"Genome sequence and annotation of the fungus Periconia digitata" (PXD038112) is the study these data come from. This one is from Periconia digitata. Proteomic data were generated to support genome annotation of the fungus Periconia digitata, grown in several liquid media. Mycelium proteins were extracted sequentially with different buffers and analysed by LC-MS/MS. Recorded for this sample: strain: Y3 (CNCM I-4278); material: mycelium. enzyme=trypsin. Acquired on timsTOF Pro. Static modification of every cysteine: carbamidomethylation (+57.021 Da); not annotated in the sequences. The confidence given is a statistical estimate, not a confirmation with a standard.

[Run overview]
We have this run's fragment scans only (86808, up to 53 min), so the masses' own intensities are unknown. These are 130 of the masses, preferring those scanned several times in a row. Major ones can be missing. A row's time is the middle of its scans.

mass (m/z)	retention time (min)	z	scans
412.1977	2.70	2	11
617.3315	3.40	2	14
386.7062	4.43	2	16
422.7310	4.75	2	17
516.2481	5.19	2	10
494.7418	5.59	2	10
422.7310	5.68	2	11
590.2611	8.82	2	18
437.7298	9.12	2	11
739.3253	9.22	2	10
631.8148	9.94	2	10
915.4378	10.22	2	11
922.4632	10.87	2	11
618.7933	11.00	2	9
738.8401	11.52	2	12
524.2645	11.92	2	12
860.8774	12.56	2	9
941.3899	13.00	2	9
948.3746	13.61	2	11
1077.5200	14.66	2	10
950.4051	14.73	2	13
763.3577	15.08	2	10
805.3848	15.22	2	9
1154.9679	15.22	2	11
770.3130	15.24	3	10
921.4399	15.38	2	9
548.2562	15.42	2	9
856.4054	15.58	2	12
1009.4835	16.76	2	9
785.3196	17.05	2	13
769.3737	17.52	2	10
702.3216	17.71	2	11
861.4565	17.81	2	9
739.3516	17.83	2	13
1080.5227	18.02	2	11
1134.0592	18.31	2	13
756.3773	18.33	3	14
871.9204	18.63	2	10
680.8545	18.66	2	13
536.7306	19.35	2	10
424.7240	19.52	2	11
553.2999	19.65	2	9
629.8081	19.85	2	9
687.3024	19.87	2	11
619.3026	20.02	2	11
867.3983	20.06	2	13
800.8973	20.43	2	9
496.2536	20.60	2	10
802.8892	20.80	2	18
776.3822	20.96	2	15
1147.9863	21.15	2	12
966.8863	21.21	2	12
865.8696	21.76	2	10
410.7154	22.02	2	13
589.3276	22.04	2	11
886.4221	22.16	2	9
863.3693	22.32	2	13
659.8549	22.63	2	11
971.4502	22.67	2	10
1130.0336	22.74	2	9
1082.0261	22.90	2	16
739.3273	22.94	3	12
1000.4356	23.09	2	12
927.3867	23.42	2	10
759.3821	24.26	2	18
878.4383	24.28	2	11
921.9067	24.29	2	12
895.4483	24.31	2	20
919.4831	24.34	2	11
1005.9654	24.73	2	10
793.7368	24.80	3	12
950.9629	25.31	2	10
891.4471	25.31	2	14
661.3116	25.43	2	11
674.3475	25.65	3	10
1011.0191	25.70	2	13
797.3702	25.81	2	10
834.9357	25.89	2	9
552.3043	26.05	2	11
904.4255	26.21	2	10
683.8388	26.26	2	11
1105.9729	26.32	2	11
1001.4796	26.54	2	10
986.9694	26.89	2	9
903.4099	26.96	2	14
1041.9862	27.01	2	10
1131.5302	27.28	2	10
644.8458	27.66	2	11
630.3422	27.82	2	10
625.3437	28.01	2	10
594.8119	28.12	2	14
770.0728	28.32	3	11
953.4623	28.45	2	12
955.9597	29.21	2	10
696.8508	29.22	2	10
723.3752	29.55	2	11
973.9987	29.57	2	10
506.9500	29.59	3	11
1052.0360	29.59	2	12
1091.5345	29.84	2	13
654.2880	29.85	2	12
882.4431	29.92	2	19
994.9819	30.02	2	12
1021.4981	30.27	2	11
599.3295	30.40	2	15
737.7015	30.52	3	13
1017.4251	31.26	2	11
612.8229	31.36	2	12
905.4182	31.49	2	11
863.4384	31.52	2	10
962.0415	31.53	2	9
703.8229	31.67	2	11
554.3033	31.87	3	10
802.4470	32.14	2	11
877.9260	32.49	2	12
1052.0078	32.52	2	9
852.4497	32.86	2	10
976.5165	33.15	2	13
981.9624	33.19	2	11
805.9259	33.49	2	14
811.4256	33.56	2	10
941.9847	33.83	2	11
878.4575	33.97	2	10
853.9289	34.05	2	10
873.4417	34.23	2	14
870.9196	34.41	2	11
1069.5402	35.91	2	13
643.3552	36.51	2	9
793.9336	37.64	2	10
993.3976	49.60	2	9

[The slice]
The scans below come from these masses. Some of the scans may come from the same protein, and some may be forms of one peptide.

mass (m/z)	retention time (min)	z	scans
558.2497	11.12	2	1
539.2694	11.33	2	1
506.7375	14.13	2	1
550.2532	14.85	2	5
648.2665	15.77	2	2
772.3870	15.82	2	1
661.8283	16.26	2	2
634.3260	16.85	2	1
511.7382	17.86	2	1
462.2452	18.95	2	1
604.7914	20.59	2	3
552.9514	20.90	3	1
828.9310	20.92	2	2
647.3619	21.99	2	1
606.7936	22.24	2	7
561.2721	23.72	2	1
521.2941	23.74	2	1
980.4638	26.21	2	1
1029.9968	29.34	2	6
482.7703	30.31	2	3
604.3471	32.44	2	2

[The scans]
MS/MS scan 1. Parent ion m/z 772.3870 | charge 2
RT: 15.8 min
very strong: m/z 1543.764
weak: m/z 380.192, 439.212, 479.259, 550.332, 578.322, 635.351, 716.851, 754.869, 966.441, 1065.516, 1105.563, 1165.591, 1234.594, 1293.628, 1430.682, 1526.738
Peak identities: 380.192 = b3, 439.212 = y3, 479.259 = b4, 550.332 = a5, 578.322 = b5, 635.351 = b6, 966.441 = y8, 1065.516 = y9, 1105.563 = b10, 1234.594 = b11, 1293.628 = y11, 1430.682 = y12, 1543.764 = parent
Match: LHEVVGENNIEYK (99%)
Source protein: FAD-binding domain-containing protein (PDIGIT_LOCUS2288, A0A9W4XEU3)

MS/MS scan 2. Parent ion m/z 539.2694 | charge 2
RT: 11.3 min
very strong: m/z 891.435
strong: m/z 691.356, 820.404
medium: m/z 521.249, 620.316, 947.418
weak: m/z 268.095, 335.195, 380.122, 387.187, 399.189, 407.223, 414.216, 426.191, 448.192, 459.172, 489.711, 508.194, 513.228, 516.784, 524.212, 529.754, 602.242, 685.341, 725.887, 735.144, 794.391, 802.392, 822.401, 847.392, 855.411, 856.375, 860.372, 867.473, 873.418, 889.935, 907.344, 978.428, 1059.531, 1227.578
Peak identities: 335.195 = y3, 387.187 = b4, 521.249 = y5, 620.316 = y6, 691.356 = y7, 802.392 = y8-H2O, 820.404 = y8, 873.418 = y9-H2O, 891.435 = y9
Match: SVAEAVDATSK (99%)
Source protein: FAD-binding domain-containing protein (PDIGIT_LOCUS2288, A0A9W4XEU3)

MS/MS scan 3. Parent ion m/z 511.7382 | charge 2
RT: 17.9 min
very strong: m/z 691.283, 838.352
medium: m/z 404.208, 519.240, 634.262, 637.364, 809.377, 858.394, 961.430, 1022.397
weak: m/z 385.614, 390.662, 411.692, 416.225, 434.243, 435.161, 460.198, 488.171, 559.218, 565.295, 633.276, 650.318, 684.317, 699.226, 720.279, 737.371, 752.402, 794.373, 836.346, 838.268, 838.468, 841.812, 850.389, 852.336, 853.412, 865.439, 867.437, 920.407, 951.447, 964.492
Peak identities: 404.208 = y4, 519.240 = y5, 634.262 = y6, 691.283 = y7, 838.352 = y8, 951.447 = y9
Match: ALFGDDAEGK (99%)
Source protein: FAD-binding domain-containing protein (PDIGIT_LOCUS2288, A0A9W4XEU3)

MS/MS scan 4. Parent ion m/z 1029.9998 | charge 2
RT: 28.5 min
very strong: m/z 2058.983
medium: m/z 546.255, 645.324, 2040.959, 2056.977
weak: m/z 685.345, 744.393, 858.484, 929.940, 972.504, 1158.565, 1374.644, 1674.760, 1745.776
Peak identities: 546.255 = y6, 645.324 = y7, 685.345 = b7, 744.393 = y8, 929.940 = y19++, 972.504 = y10, 1158.565 = y12, 1374.644 = y14, 1674.760 = y17, 1745.776 = y18, 2058.983 = parent
Match: VTLANGESEDADLVVGADGAR (90%)
Source protein: FAD-binding domain-containing protein (PDIGIT_LOCUS2288, A0A9W4XEU3)

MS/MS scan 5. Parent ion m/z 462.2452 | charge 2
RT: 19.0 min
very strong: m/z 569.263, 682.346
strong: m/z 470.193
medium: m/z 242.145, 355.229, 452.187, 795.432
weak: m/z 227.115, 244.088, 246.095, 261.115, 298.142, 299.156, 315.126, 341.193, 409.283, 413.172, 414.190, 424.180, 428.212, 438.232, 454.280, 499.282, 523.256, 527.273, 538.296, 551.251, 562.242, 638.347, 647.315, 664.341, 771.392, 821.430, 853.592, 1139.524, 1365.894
Peak identities: 227.115 = y2, 242.145 = b3, 315.126 = int GDAA, 355.229 = b4, 413.172 = y4, 452.187 = y5-H2O, 470.193 = y5, 551.251 = y6-H2O, 569.263 = y6, 664.341 = y7-H2O, 682.346 = y7, 795.432 = y8
Match: GALLVGDAAH (99%)
Source protein: FAD-binding domain-containing protein (PDIGIT_LOCUS2288, A0A9W4XEU3)

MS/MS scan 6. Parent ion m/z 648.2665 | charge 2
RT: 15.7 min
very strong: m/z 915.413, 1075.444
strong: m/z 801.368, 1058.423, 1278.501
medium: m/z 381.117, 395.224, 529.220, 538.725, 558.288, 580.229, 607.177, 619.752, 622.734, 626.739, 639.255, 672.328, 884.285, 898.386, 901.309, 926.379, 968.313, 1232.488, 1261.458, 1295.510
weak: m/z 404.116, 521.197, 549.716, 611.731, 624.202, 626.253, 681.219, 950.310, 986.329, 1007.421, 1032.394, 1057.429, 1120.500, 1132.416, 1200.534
Peak identities: 381.117 = b3, 395.224 = y3, 404.116 = int CNE, 521.197 = int NENY, 529.220 = y8-H2O++, 558.288 = y4, 607.177 = b5-NH3, 619.752 = y9++, 624.202 = b5, 639.255 = parent-H2O++, 672.328 = y5, 801.368 = y6, 884.285 = b7-NH3, 898.386 = y7-NH3, 901.309 = b7, 915.413 = y7, 1057.429 = y8-H2O, 1058.423 = y8-NH3, 1075.444 = y8
Match: GYCNENYTFK (99%)
Source protein: FAD-binding domain-containing protein (PDIGIT_LOCUS2288, A0A9W4XEU3)

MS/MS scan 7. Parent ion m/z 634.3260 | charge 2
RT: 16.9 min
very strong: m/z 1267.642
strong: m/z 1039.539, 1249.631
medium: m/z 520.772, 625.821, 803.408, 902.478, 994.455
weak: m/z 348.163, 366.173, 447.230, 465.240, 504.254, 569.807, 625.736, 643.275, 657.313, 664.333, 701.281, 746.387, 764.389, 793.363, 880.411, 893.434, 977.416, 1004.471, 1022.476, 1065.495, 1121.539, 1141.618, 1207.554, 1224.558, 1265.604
Peak identities: 348.163 = b3-H2O, 366.173 = b3, 447.230 = b4-H2O, 465.240 = b4, 504.254 = b5-H2O, 569.807 = y10++, 625.821 = parent-NH3++, 746.387 = y6, 764.389 = b7, 803.408 = y7, 893.434 = b8, 902.478 = y8, 1004.471 = b9-H2O, 1022.476 = b9, 1039.539 = y9, 1121.539 = b10, 1267.642 = parent
Match: EVHVGIEEEVK (99%)
Source protein: DUF962-domain-containing protein (PDIGIT_LOCUS2667, A0A9W4U5H0)

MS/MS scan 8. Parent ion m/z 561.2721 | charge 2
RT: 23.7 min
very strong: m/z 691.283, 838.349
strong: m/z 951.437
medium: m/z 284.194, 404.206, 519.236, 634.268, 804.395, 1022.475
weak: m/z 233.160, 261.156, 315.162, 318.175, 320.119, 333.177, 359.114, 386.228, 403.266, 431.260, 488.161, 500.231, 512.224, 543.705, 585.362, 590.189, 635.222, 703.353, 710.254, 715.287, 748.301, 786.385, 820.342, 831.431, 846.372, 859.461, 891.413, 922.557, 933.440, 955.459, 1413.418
Against scan 3, the neutral mass is about 99.07 Da heavier. The peaks in common include scan 3's y4, y5, y6, y7, y8 and y9.
Peak identities: 261.156 = int LF, 284.194 = b3, 315.162 = y3-H2O, 320.119 = int FGD, 333.177 = y3, 359.114 = int GDDA, 403.266 = a4, 404.206 = y4, 431.260 = b4, 519.236 = y5, 634.268 = y6, 691.283 = y7, 820.342 = y8-H2O, 838.349 = y8, 933.440 = y9-H2O, 951.437 = y9, 1022.475 = y10
Match: VALFGDDAEGK (99%)
Source protein: FAD-binding domain-containing protein (PDIGIT_LOCUS2288, A0A9W4XEU3)

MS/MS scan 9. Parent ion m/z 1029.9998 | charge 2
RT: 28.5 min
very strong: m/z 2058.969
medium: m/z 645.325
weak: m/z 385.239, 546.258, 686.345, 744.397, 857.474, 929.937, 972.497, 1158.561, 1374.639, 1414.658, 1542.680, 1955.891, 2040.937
The same precursor as scan 4 and at about the same time. The peaks in common include that scan's y6, y7, y8, y10, y12, y14 and y19++.
Peak identities: 385.239 = b4, 546.258 = y6, 645.325 = y7, 744.397 = y8, 857.474 = y9, 929.937 = y19++, 972.497 = y10, 1158.561 = y12, 1374.639 = y14, 1414.658 = b14, 1542.680 = y16-H2O, 2058.969 = parent
Match: VTLANGESEDADLVVGADGAR (90%)
Source protein: FAD-binding domain-containing protein (PDIGIT_LOCUS2288, A0A9W4XEU3)

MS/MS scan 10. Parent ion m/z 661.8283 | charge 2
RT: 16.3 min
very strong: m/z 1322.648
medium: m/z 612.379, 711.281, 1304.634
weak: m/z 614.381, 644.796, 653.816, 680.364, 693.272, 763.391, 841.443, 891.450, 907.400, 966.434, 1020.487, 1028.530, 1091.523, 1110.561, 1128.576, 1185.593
Peak identities: 612.379 = y5, 693.272 = b6-H2O, 711.281 = b6, 841.443 = y7, 907.400 = b8, 1020.487 = b9, 1110.561 = y9-H2O, 1128.576 = y9, 1185.593 = y10, 1322.648 = parent
Match: HGTWNDPVIQR (99%)
Source protein: FAD-binding domain-containing protein (PDIGIT_LOCUS2288, A0A9W4XEU3)

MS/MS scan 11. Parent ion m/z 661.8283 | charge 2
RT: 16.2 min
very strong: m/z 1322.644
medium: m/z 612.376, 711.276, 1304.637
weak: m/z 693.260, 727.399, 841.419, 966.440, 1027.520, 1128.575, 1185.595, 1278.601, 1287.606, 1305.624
Same precursor as scan 10 and at about the same time. The peaks in common include scan 10's b6, y5, y9 and y10.
Peak identities: 612.376 = y5, 693.260 = b6-H2O, 711.276 = b6, 727.399 = y6, 1027.520 = y8, 1128.575 = y9, 1185.595 = y10, 1322.644 = parent
Match: HGTWNDPVIQR (99%)
Source protein: FAD-binding domain-containing protein (PDIGIT_LOCUS2288, A0A9W4XEU3)

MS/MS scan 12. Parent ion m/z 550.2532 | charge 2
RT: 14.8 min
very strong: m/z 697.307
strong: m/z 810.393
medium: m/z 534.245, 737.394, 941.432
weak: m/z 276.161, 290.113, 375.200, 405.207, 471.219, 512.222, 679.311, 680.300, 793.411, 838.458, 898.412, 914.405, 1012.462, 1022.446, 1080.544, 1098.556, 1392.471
Peak identities: 276.161 = y2, 290.113 = b3, 405.207 = y3, 471.219 = y7++, 534.245 = y4, 697.307 = y5, 810.393 = y6, 941.432 = y7, 1012.462 = y8
Match: SAMIYEETR (99%)
Source protein: Histone H4 (PDIGIT_LOCUS14321, A0A9W4UFF2)

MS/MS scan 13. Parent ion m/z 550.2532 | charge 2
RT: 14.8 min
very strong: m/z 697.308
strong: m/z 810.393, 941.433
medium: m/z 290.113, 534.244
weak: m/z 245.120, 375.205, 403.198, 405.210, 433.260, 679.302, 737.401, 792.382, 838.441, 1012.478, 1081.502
Same precursor as scan 12 and at about the same time. The peaks in common include that scan's b3, y3, y4, y5, y6, y7 and y8.
Peak identities: 290.113 = b3, 375.205 = a4, 403.198 = b4, 405.210 = y3, 534.244 = y4, 679.302 = y5-H2O, 697.308 = y5, 792.382 = y6-H2O, 810.393 = y6, 941.433 = y7, 1012.478 = y8
Match: SAMIYEETR (99%)
Source protein: Histone H4 (PDIGIT_LOCUS14321, A0A9W4UFF2)

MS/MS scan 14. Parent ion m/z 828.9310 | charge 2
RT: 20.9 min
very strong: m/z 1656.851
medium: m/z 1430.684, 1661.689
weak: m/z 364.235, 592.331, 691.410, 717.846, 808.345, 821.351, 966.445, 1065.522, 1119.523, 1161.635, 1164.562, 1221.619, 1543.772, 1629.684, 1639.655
Relative to scan 1, the neutral mass is about 113.09 Da heavier. Recurring here: scan 1's y8, y9 and y12. Moved by the same mass: scan 1's b5 to 691.410 (b6 here).
Peak identities: 364.235 = b3, 691.410 = b6, 966.445 = y8, 1065.522 = y9, 1430.684 = y12, 1543.772 = y13, 1656.851 = parent
Match: LLHEVVGENNIEYK (90%)
Source protein: FAD-binding domain-containing protein (PDIGIT_LOCUS2288, A0A9W4XEU3)

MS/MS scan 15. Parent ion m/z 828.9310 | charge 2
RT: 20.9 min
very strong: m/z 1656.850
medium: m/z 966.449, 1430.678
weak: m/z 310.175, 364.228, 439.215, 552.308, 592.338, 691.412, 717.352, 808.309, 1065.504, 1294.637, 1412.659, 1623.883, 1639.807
The same precursor as scan 14 and at about the same time. The peaks in common include that scan's b3, b6, y8, y9 and y12.
Peak identities: 310.175 = y2, 364.228 = b3, 439.215 = y3, 552.308 = y4, 592.338 = b5, 691.412 = b6, 966.449 = y8, 1065.504 = y9, 1412.659 = y12-H2O, 1430.678 = y12, 1656.850 = parent
Match: LLHEVVGENNIEYK (99%)
Source protein: FAD-binding domain-containing protein (PDIGIT_LOCUS2288, A0A9W4XEU3)

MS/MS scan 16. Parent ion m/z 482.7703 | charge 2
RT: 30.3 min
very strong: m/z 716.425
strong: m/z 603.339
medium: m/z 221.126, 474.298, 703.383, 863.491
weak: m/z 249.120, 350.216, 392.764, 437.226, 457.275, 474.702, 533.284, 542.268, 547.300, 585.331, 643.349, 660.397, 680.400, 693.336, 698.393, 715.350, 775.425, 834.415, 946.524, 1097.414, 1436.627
Peak identities: 221.126 = a2, 249.120 = b2, 457.275 = y4-NH3, 474.298 = y4, 585.331 = y5-H2O, 603.339 = y5, 716.425 = y6, 863.491 = y7
Match: TFLESVIR (99%)
Source protein: Histone H4 (PDIGIT_LOCUS14321, A0A9W4UFF2)

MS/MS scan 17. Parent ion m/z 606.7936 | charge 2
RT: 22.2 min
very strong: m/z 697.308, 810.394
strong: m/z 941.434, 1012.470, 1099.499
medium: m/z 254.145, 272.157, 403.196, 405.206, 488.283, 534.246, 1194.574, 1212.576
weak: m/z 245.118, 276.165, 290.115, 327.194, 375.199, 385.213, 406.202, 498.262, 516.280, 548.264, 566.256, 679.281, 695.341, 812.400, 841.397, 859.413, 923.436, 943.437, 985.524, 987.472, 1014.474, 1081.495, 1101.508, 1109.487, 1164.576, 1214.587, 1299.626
Against scan 12, the neutral mass is about 113.08 Da heavier. The peaks in common include scan 12's y2, y3, y4, y5, y6, y7 and y8. Moved by the same mass: that scan's b3 to 403.196 (b4 here).
Peak identities: 254.145 = b3-H2O, 272.157 = b3, 276.165 = y2, 290.115 = int SAM, 403.196 = b4, 405.206 = y3, 488.283 = a5, 516.280 = b5, 534.246 = y4, 697.308 = y5, 810.394 = y6, 941.434 = y7, 1012.470 = y8, 1081.495 = y9-H2O, 1099.499 = y9, 1212.576 = parent
Match: ISAMIYEETR (99%)
Source protein: Histone H4 (PDIGIT_LOCUS14321, A0A9W4UFF2)

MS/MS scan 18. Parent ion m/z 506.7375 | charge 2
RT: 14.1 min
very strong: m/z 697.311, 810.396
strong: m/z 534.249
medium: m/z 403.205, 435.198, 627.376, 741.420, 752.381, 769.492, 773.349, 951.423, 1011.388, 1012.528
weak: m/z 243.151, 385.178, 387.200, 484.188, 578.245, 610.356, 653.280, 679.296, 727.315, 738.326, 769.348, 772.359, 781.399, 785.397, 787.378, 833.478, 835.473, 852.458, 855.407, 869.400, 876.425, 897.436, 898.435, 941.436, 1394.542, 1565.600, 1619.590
Compared with scan 12, this peptide measures about 87.03 Da lighter. Shared peaks include that scan's y4, y5, y6 and y7.
Peak identities: 387.200 = y3-H2O, 534.249 = y4, 679.296 = y5-H2O, 697.311 = y5, 810.396 = y6, 941.436 = y7
Match: AMIYEETR (99%)
Source protein: Histone H4 (PDIGIT_LOCUS14321, A0A9W4UFF2)

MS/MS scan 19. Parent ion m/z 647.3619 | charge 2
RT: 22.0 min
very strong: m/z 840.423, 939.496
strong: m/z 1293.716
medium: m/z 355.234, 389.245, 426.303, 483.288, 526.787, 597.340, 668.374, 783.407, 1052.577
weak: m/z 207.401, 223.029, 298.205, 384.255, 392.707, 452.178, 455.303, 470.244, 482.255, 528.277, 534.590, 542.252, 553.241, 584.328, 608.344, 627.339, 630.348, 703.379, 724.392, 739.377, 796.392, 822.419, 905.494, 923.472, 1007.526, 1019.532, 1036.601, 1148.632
Against scan 5, the neutral mass is about 370.23 Da heavier. Recurring here: scan 5's b4. Moved by the same mass: that scan's y2 to 597.340 (y5 here), y4 to 783.407 (y7 here), y5 to 840.423 (y8 here), y6 to 939.496 (y9 here), y7 to 1052.577 (y10 here).
Peak identities: 355.234 = b4, 389.245 = y3, 470.244 = y9++, 526.787 = y10++, 597.340 = y5, 608.344 = b7-H2O, 668.374 = y6, 783.407 = y7, 822.419 = y8-H2O, 840.423 = y8, 905.494 = b10, 939.496 = y9, 1052.577 = y10, 1148.632 = y11-NH3, 1293.716 = parent
Match: GALLVGDAAHTLR (99%)
Source protein: FAD-binding domain-containing protein (PDIGIT_LOCUS2288, A0A9W4XEU3)

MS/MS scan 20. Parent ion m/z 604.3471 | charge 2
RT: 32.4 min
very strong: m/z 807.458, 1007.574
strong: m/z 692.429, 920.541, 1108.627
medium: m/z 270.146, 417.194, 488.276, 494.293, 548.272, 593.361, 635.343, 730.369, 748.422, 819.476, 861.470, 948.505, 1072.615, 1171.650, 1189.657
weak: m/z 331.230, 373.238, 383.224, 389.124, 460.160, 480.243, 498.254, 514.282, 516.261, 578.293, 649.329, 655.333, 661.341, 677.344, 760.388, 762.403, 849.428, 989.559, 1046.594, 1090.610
Peak identities: 270.146 = b3-H2O, 331.230 = y3, 383.224 = b4-H2O, 417.194 = int TSLD, 494.293 = y4, 498.254 = b5-H2O, 516.261 = b5, 593.361 = y5, 692.429 = y6, 807.458 = y7, 920.541 = y8, 948.505 = b9, 989.559 = y9-H2O, 1007.574 = y9, 1090.610 = y10-H2O, 1108.627 = y10
Match: VTSLDVVYALK (99%)
Source protein: Histone H4 (PDIGIT_LOCUS14321, A0A9W4UFF2)

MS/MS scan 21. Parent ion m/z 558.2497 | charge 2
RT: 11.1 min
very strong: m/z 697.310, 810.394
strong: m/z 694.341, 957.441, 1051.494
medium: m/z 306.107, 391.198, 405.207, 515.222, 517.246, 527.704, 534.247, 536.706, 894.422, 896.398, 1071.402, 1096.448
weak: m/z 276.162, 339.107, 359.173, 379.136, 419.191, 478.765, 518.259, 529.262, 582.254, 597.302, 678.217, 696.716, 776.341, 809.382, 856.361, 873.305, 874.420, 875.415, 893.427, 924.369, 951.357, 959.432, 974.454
Against scan 12, this peptide measures about 15.99 Da heavier. The peaks in common include that scan's y2, y3, y4, y5 and y6. Shifted by that mass: scan 12's b3 to 306.107, y7 to 957.441.
Peak identities: 276.162 = y2, 306.107 = b3, 391.198 = a4, 405.207 = y3, 419.191 = b4, 518.259 = b5-CH4SO, 534.247 = y4, 582.254 = b5, 697.310 = y5, 776.341 = b7-CH4SO, 810.394 = y6, 893.427 = y7-CH4SO, 957.441 = y7
Match: SAM[Oxidation]IYEETR (99%)
Source protein: Histone H4 (PDIGIT_LOCUS14321, A0A9W4UFF2)

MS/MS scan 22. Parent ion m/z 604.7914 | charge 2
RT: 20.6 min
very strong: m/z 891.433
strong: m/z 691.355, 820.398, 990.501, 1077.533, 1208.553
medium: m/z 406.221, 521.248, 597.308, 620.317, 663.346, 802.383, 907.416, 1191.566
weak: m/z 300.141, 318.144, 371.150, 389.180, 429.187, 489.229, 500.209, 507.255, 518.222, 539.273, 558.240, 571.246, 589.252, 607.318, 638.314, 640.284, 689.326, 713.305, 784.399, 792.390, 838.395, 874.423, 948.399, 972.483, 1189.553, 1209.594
Compared with scan 2, the neutral mass is about 131.04 Da heavier. The peaks in common include that scan's y5, y6, y7, y8 and y9. Moved by the same mass: scan 2's b4 to 518.222 (b5 here).
Peak identities: 318.144 = b3, 389.180 = b4, 406.221 = y4, 500.209 = b5-H2O, 518.222 = b5, 521.248 = y5, 539.273 = y11++, 571.246 = b6-H2O, 589.252 = b6, 620.317 = y6, 691.355 = y7, 802.383 = y8-H2O, 820.398 = y8, 891.433 = y9, 972.483 = y10-H2O, 990.501 = y10, 1077.533 = y11
Match: MSVAEAVDATSK (99%)
Source protein: FAD-binding domain-containing protein (PDIGIT_LOCUS2288, A0A9W4XEU3)

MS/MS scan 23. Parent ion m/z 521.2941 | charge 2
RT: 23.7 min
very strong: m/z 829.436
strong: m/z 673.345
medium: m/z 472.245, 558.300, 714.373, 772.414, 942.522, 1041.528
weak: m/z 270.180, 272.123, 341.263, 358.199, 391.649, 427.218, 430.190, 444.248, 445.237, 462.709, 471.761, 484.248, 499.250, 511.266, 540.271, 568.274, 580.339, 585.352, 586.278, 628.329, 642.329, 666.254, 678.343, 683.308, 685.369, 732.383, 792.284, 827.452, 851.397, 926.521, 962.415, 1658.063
Peak identities: 270.180 = b3, 272.123 = int GVD, 445.237 = y5, 471.761 = y10++, 673.345 = y7, 772.414 = y8, 829.436 = y9, 926.521 = b10, 942.522 = y10
Match: VIGVDLSGGKP (99%)
Source protein: FAD-binding domain-containing protein (PDIGIT_LOCUS2288, A0A9W4XEU3)

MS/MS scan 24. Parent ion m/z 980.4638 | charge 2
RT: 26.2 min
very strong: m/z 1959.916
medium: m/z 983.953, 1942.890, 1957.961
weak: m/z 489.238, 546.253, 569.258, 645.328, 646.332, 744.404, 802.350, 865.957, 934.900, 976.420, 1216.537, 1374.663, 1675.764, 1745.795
Relative to scan 4, this peptide measures about 99.07 Da lighter. Shared peaks include that scan's y6, y7, y8, y14 and y18.
Peak identities: 489.238 = y5, 546.253 = y6, 569.258 = b6-NH3, 645.328 = y7, 744.404 = y8, 802.350 = b8, 1216.537 = b12, 1374.663 = y14, 1745.795 = y18, 1959.916 = parent
Match: TLANGESEDADLVVGADGAR (90%)
Source protein: FAD-binding domain-containing protein (PDIGIT_LOCUS2288, A0A9W4XEU3)

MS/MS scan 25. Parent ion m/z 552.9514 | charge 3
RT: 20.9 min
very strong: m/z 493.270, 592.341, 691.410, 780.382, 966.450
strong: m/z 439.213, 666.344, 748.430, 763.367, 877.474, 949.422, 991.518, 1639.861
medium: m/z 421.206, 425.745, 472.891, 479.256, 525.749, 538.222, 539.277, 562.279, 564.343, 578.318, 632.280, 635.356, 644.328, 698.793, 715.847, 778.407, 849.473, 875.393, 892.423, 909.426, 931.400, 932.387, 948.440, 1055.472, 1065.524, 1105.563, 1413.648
Same neutral mass as scan 14, at another charge and at about the same time. Shared peaks include scan 14's b6, y8 and y9.
Peak identities: 421.206 = y3-H2O, 439.213 = y3, 479.256 = int LHEV, 493.270 = b4, 592.341 = b5, 666.344 = y5, 691.410 = b6, 715.847 = y12++, 748.430 = b7, 763.367 = y6-NH3, 780.382 = y6, 849.473 = a8, 877.474 = b8, 909.426 = y7, 948.440 = y8-H2O, 949.422 = y8-NH3, 966.450 = y8, 991.518 = b9, 1065.524 = y9, 1105.563 = b10, 1413.648 = y12-NH3
Match: LLHEVVGENNIEYK (99%)
Source protein: FAD-binding domain-containing protein (PDIGIT_LOCUS2288, A0A9W4XEU3)

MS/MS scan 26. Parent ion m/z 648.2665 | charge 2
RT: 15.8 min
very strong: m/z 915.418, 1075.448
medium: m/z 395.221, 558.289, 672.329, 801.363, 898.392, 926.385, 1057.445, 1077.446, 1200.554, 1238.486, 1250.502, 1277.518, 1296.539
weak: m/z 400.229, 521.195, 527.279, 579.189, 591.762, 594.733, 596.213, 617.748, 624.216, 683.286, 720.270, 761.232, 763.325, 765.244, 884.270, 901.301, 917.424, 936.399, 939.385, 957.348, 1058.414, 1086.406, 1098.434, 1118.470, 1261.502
Same precursor as scan 6 and at about the same time. Shared peaks include scan 6's b5, b7, y3, y4, y5, y6, y7 and y8.
Peak identities: 395.221 = y3, 521.195 = int NENY, 558.289 = y4, 596.213 = a5, 624.216 = b5, 672.329 = y5, 801.363 = y6, 884.270 = b7-NH3, 898.392 = y7-NH3, 901.301 = b7, 915.418 = y7, 1057.445 = y8-H2O, 1058.414 = y8-NH3, 1075.448 = y8, 1238.486 = y9
Match: GYCNENYTFK (99%)
Source protein: FAD-binding domain-containing protein (PDIGIT_LOCUS2288, A0A9W4XEU3)

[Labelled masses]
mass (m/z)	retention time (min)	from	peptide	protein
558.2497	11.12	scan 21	SAM[Oxidation]IYEETR	Histone H4 (A0A9W4UFF2)
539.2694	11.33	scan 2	SVAEAVDATSK	FAD-binding domain-containing protein (A0A9W4XEU3)
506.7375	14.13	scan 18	AMIYEETR	Histone H4 (A0A9W4UFF2)
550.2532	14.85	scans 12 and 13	SAMIYEETR	Histone H4 (A0A9W4UFF2)
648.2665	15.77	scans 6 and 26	GYCNENYTFK	FAD-binding domain-containing protein (A0A9W4XEU3)
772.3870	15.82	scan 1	LHEVVGENNIEYK	FAD-binding domain-containing protein (A0A9W4XEU3)
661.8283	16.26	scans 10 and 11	HGTWNDPVIQR	FAD-binding domain-containing protein (A0A9W4XEU3)
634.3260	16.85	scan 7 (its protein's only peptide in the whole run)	EVHVGIEEEVK	DUF962-domain-containing protein (A0A9W4U5H0) (rests on one peptide)
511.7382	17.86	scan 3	ALFGDDAEGK	FAD-binding domain-containing protein (A0A9W4XEU3)
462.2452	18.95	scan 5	GALLVGDAAH	FAD-binding domain-containing protein (A0A9W4XEU3)
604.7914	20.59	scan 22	MSVAEAVDATSK	FAD-binding domain-containing protein (A0A9W4XEU3)
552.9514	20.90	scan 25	LLHEVVGENNIEYK	FAD-binding domain-containing protein (A0A9W4XEU3)
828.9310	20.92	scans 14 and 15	LLHEVVGENNIEYK	FAD-binding domain-containing protein (A0A9W4XEU3)
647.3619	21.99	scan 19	GALLVGDAAHTLR	FAD-binding domain-containing protein (A0A9W4XEU3)
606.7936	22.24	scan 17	ISAMIYEETR	Histone H4 (A0A9W4UFF2)
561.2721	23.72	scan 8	VALFGDDAEGK	FAD-binding domain-containing protein (A0A9W4XEU3)
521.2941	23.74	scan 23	VIGVDLSGGKP	FAD-binding domain-containing protein (A0A9W4XEU3)
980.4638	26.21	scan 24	TLANGESEDADLVVGADGAR	FAD-binding domain-containing protein (A0A9W4XEU3)
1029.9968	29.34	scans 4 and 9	VTLANGESEDADLVVGADGAR	FAD-binding domain-containing protein (A0A9W4XEU3)
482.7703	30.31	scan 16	TFLESVIR	Histone H4 (A0A9W4UFF2)
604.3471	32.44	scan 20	VTSLDVVYALK	Histone H4 (A0A9W4UFF2)

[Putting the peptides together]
- Scans 1, 2, 3, 4, 5, 6, 8, 9, 10, 11, 14, 15, 19, 22, 23, 24, 25 and 26: 13 peptides of FAD-binding domain-containing protein (PDIGIT_LOCUS2288, A0A9W4XEU3). These scans cover residues 94-103, 136-149, 151-161, 163-183, 188-198, 280-290, 316-328 and 361-372 of its 455 residues.
- Scans 12, 13, 16, 17, 18, 20 and 21: 5 peptides of Histone H4 (PDIGIT_LOCUS14321, A0A9W4UFF2). These scans cover residues 47-56, 61-68 and 82-92 of its 103 residues.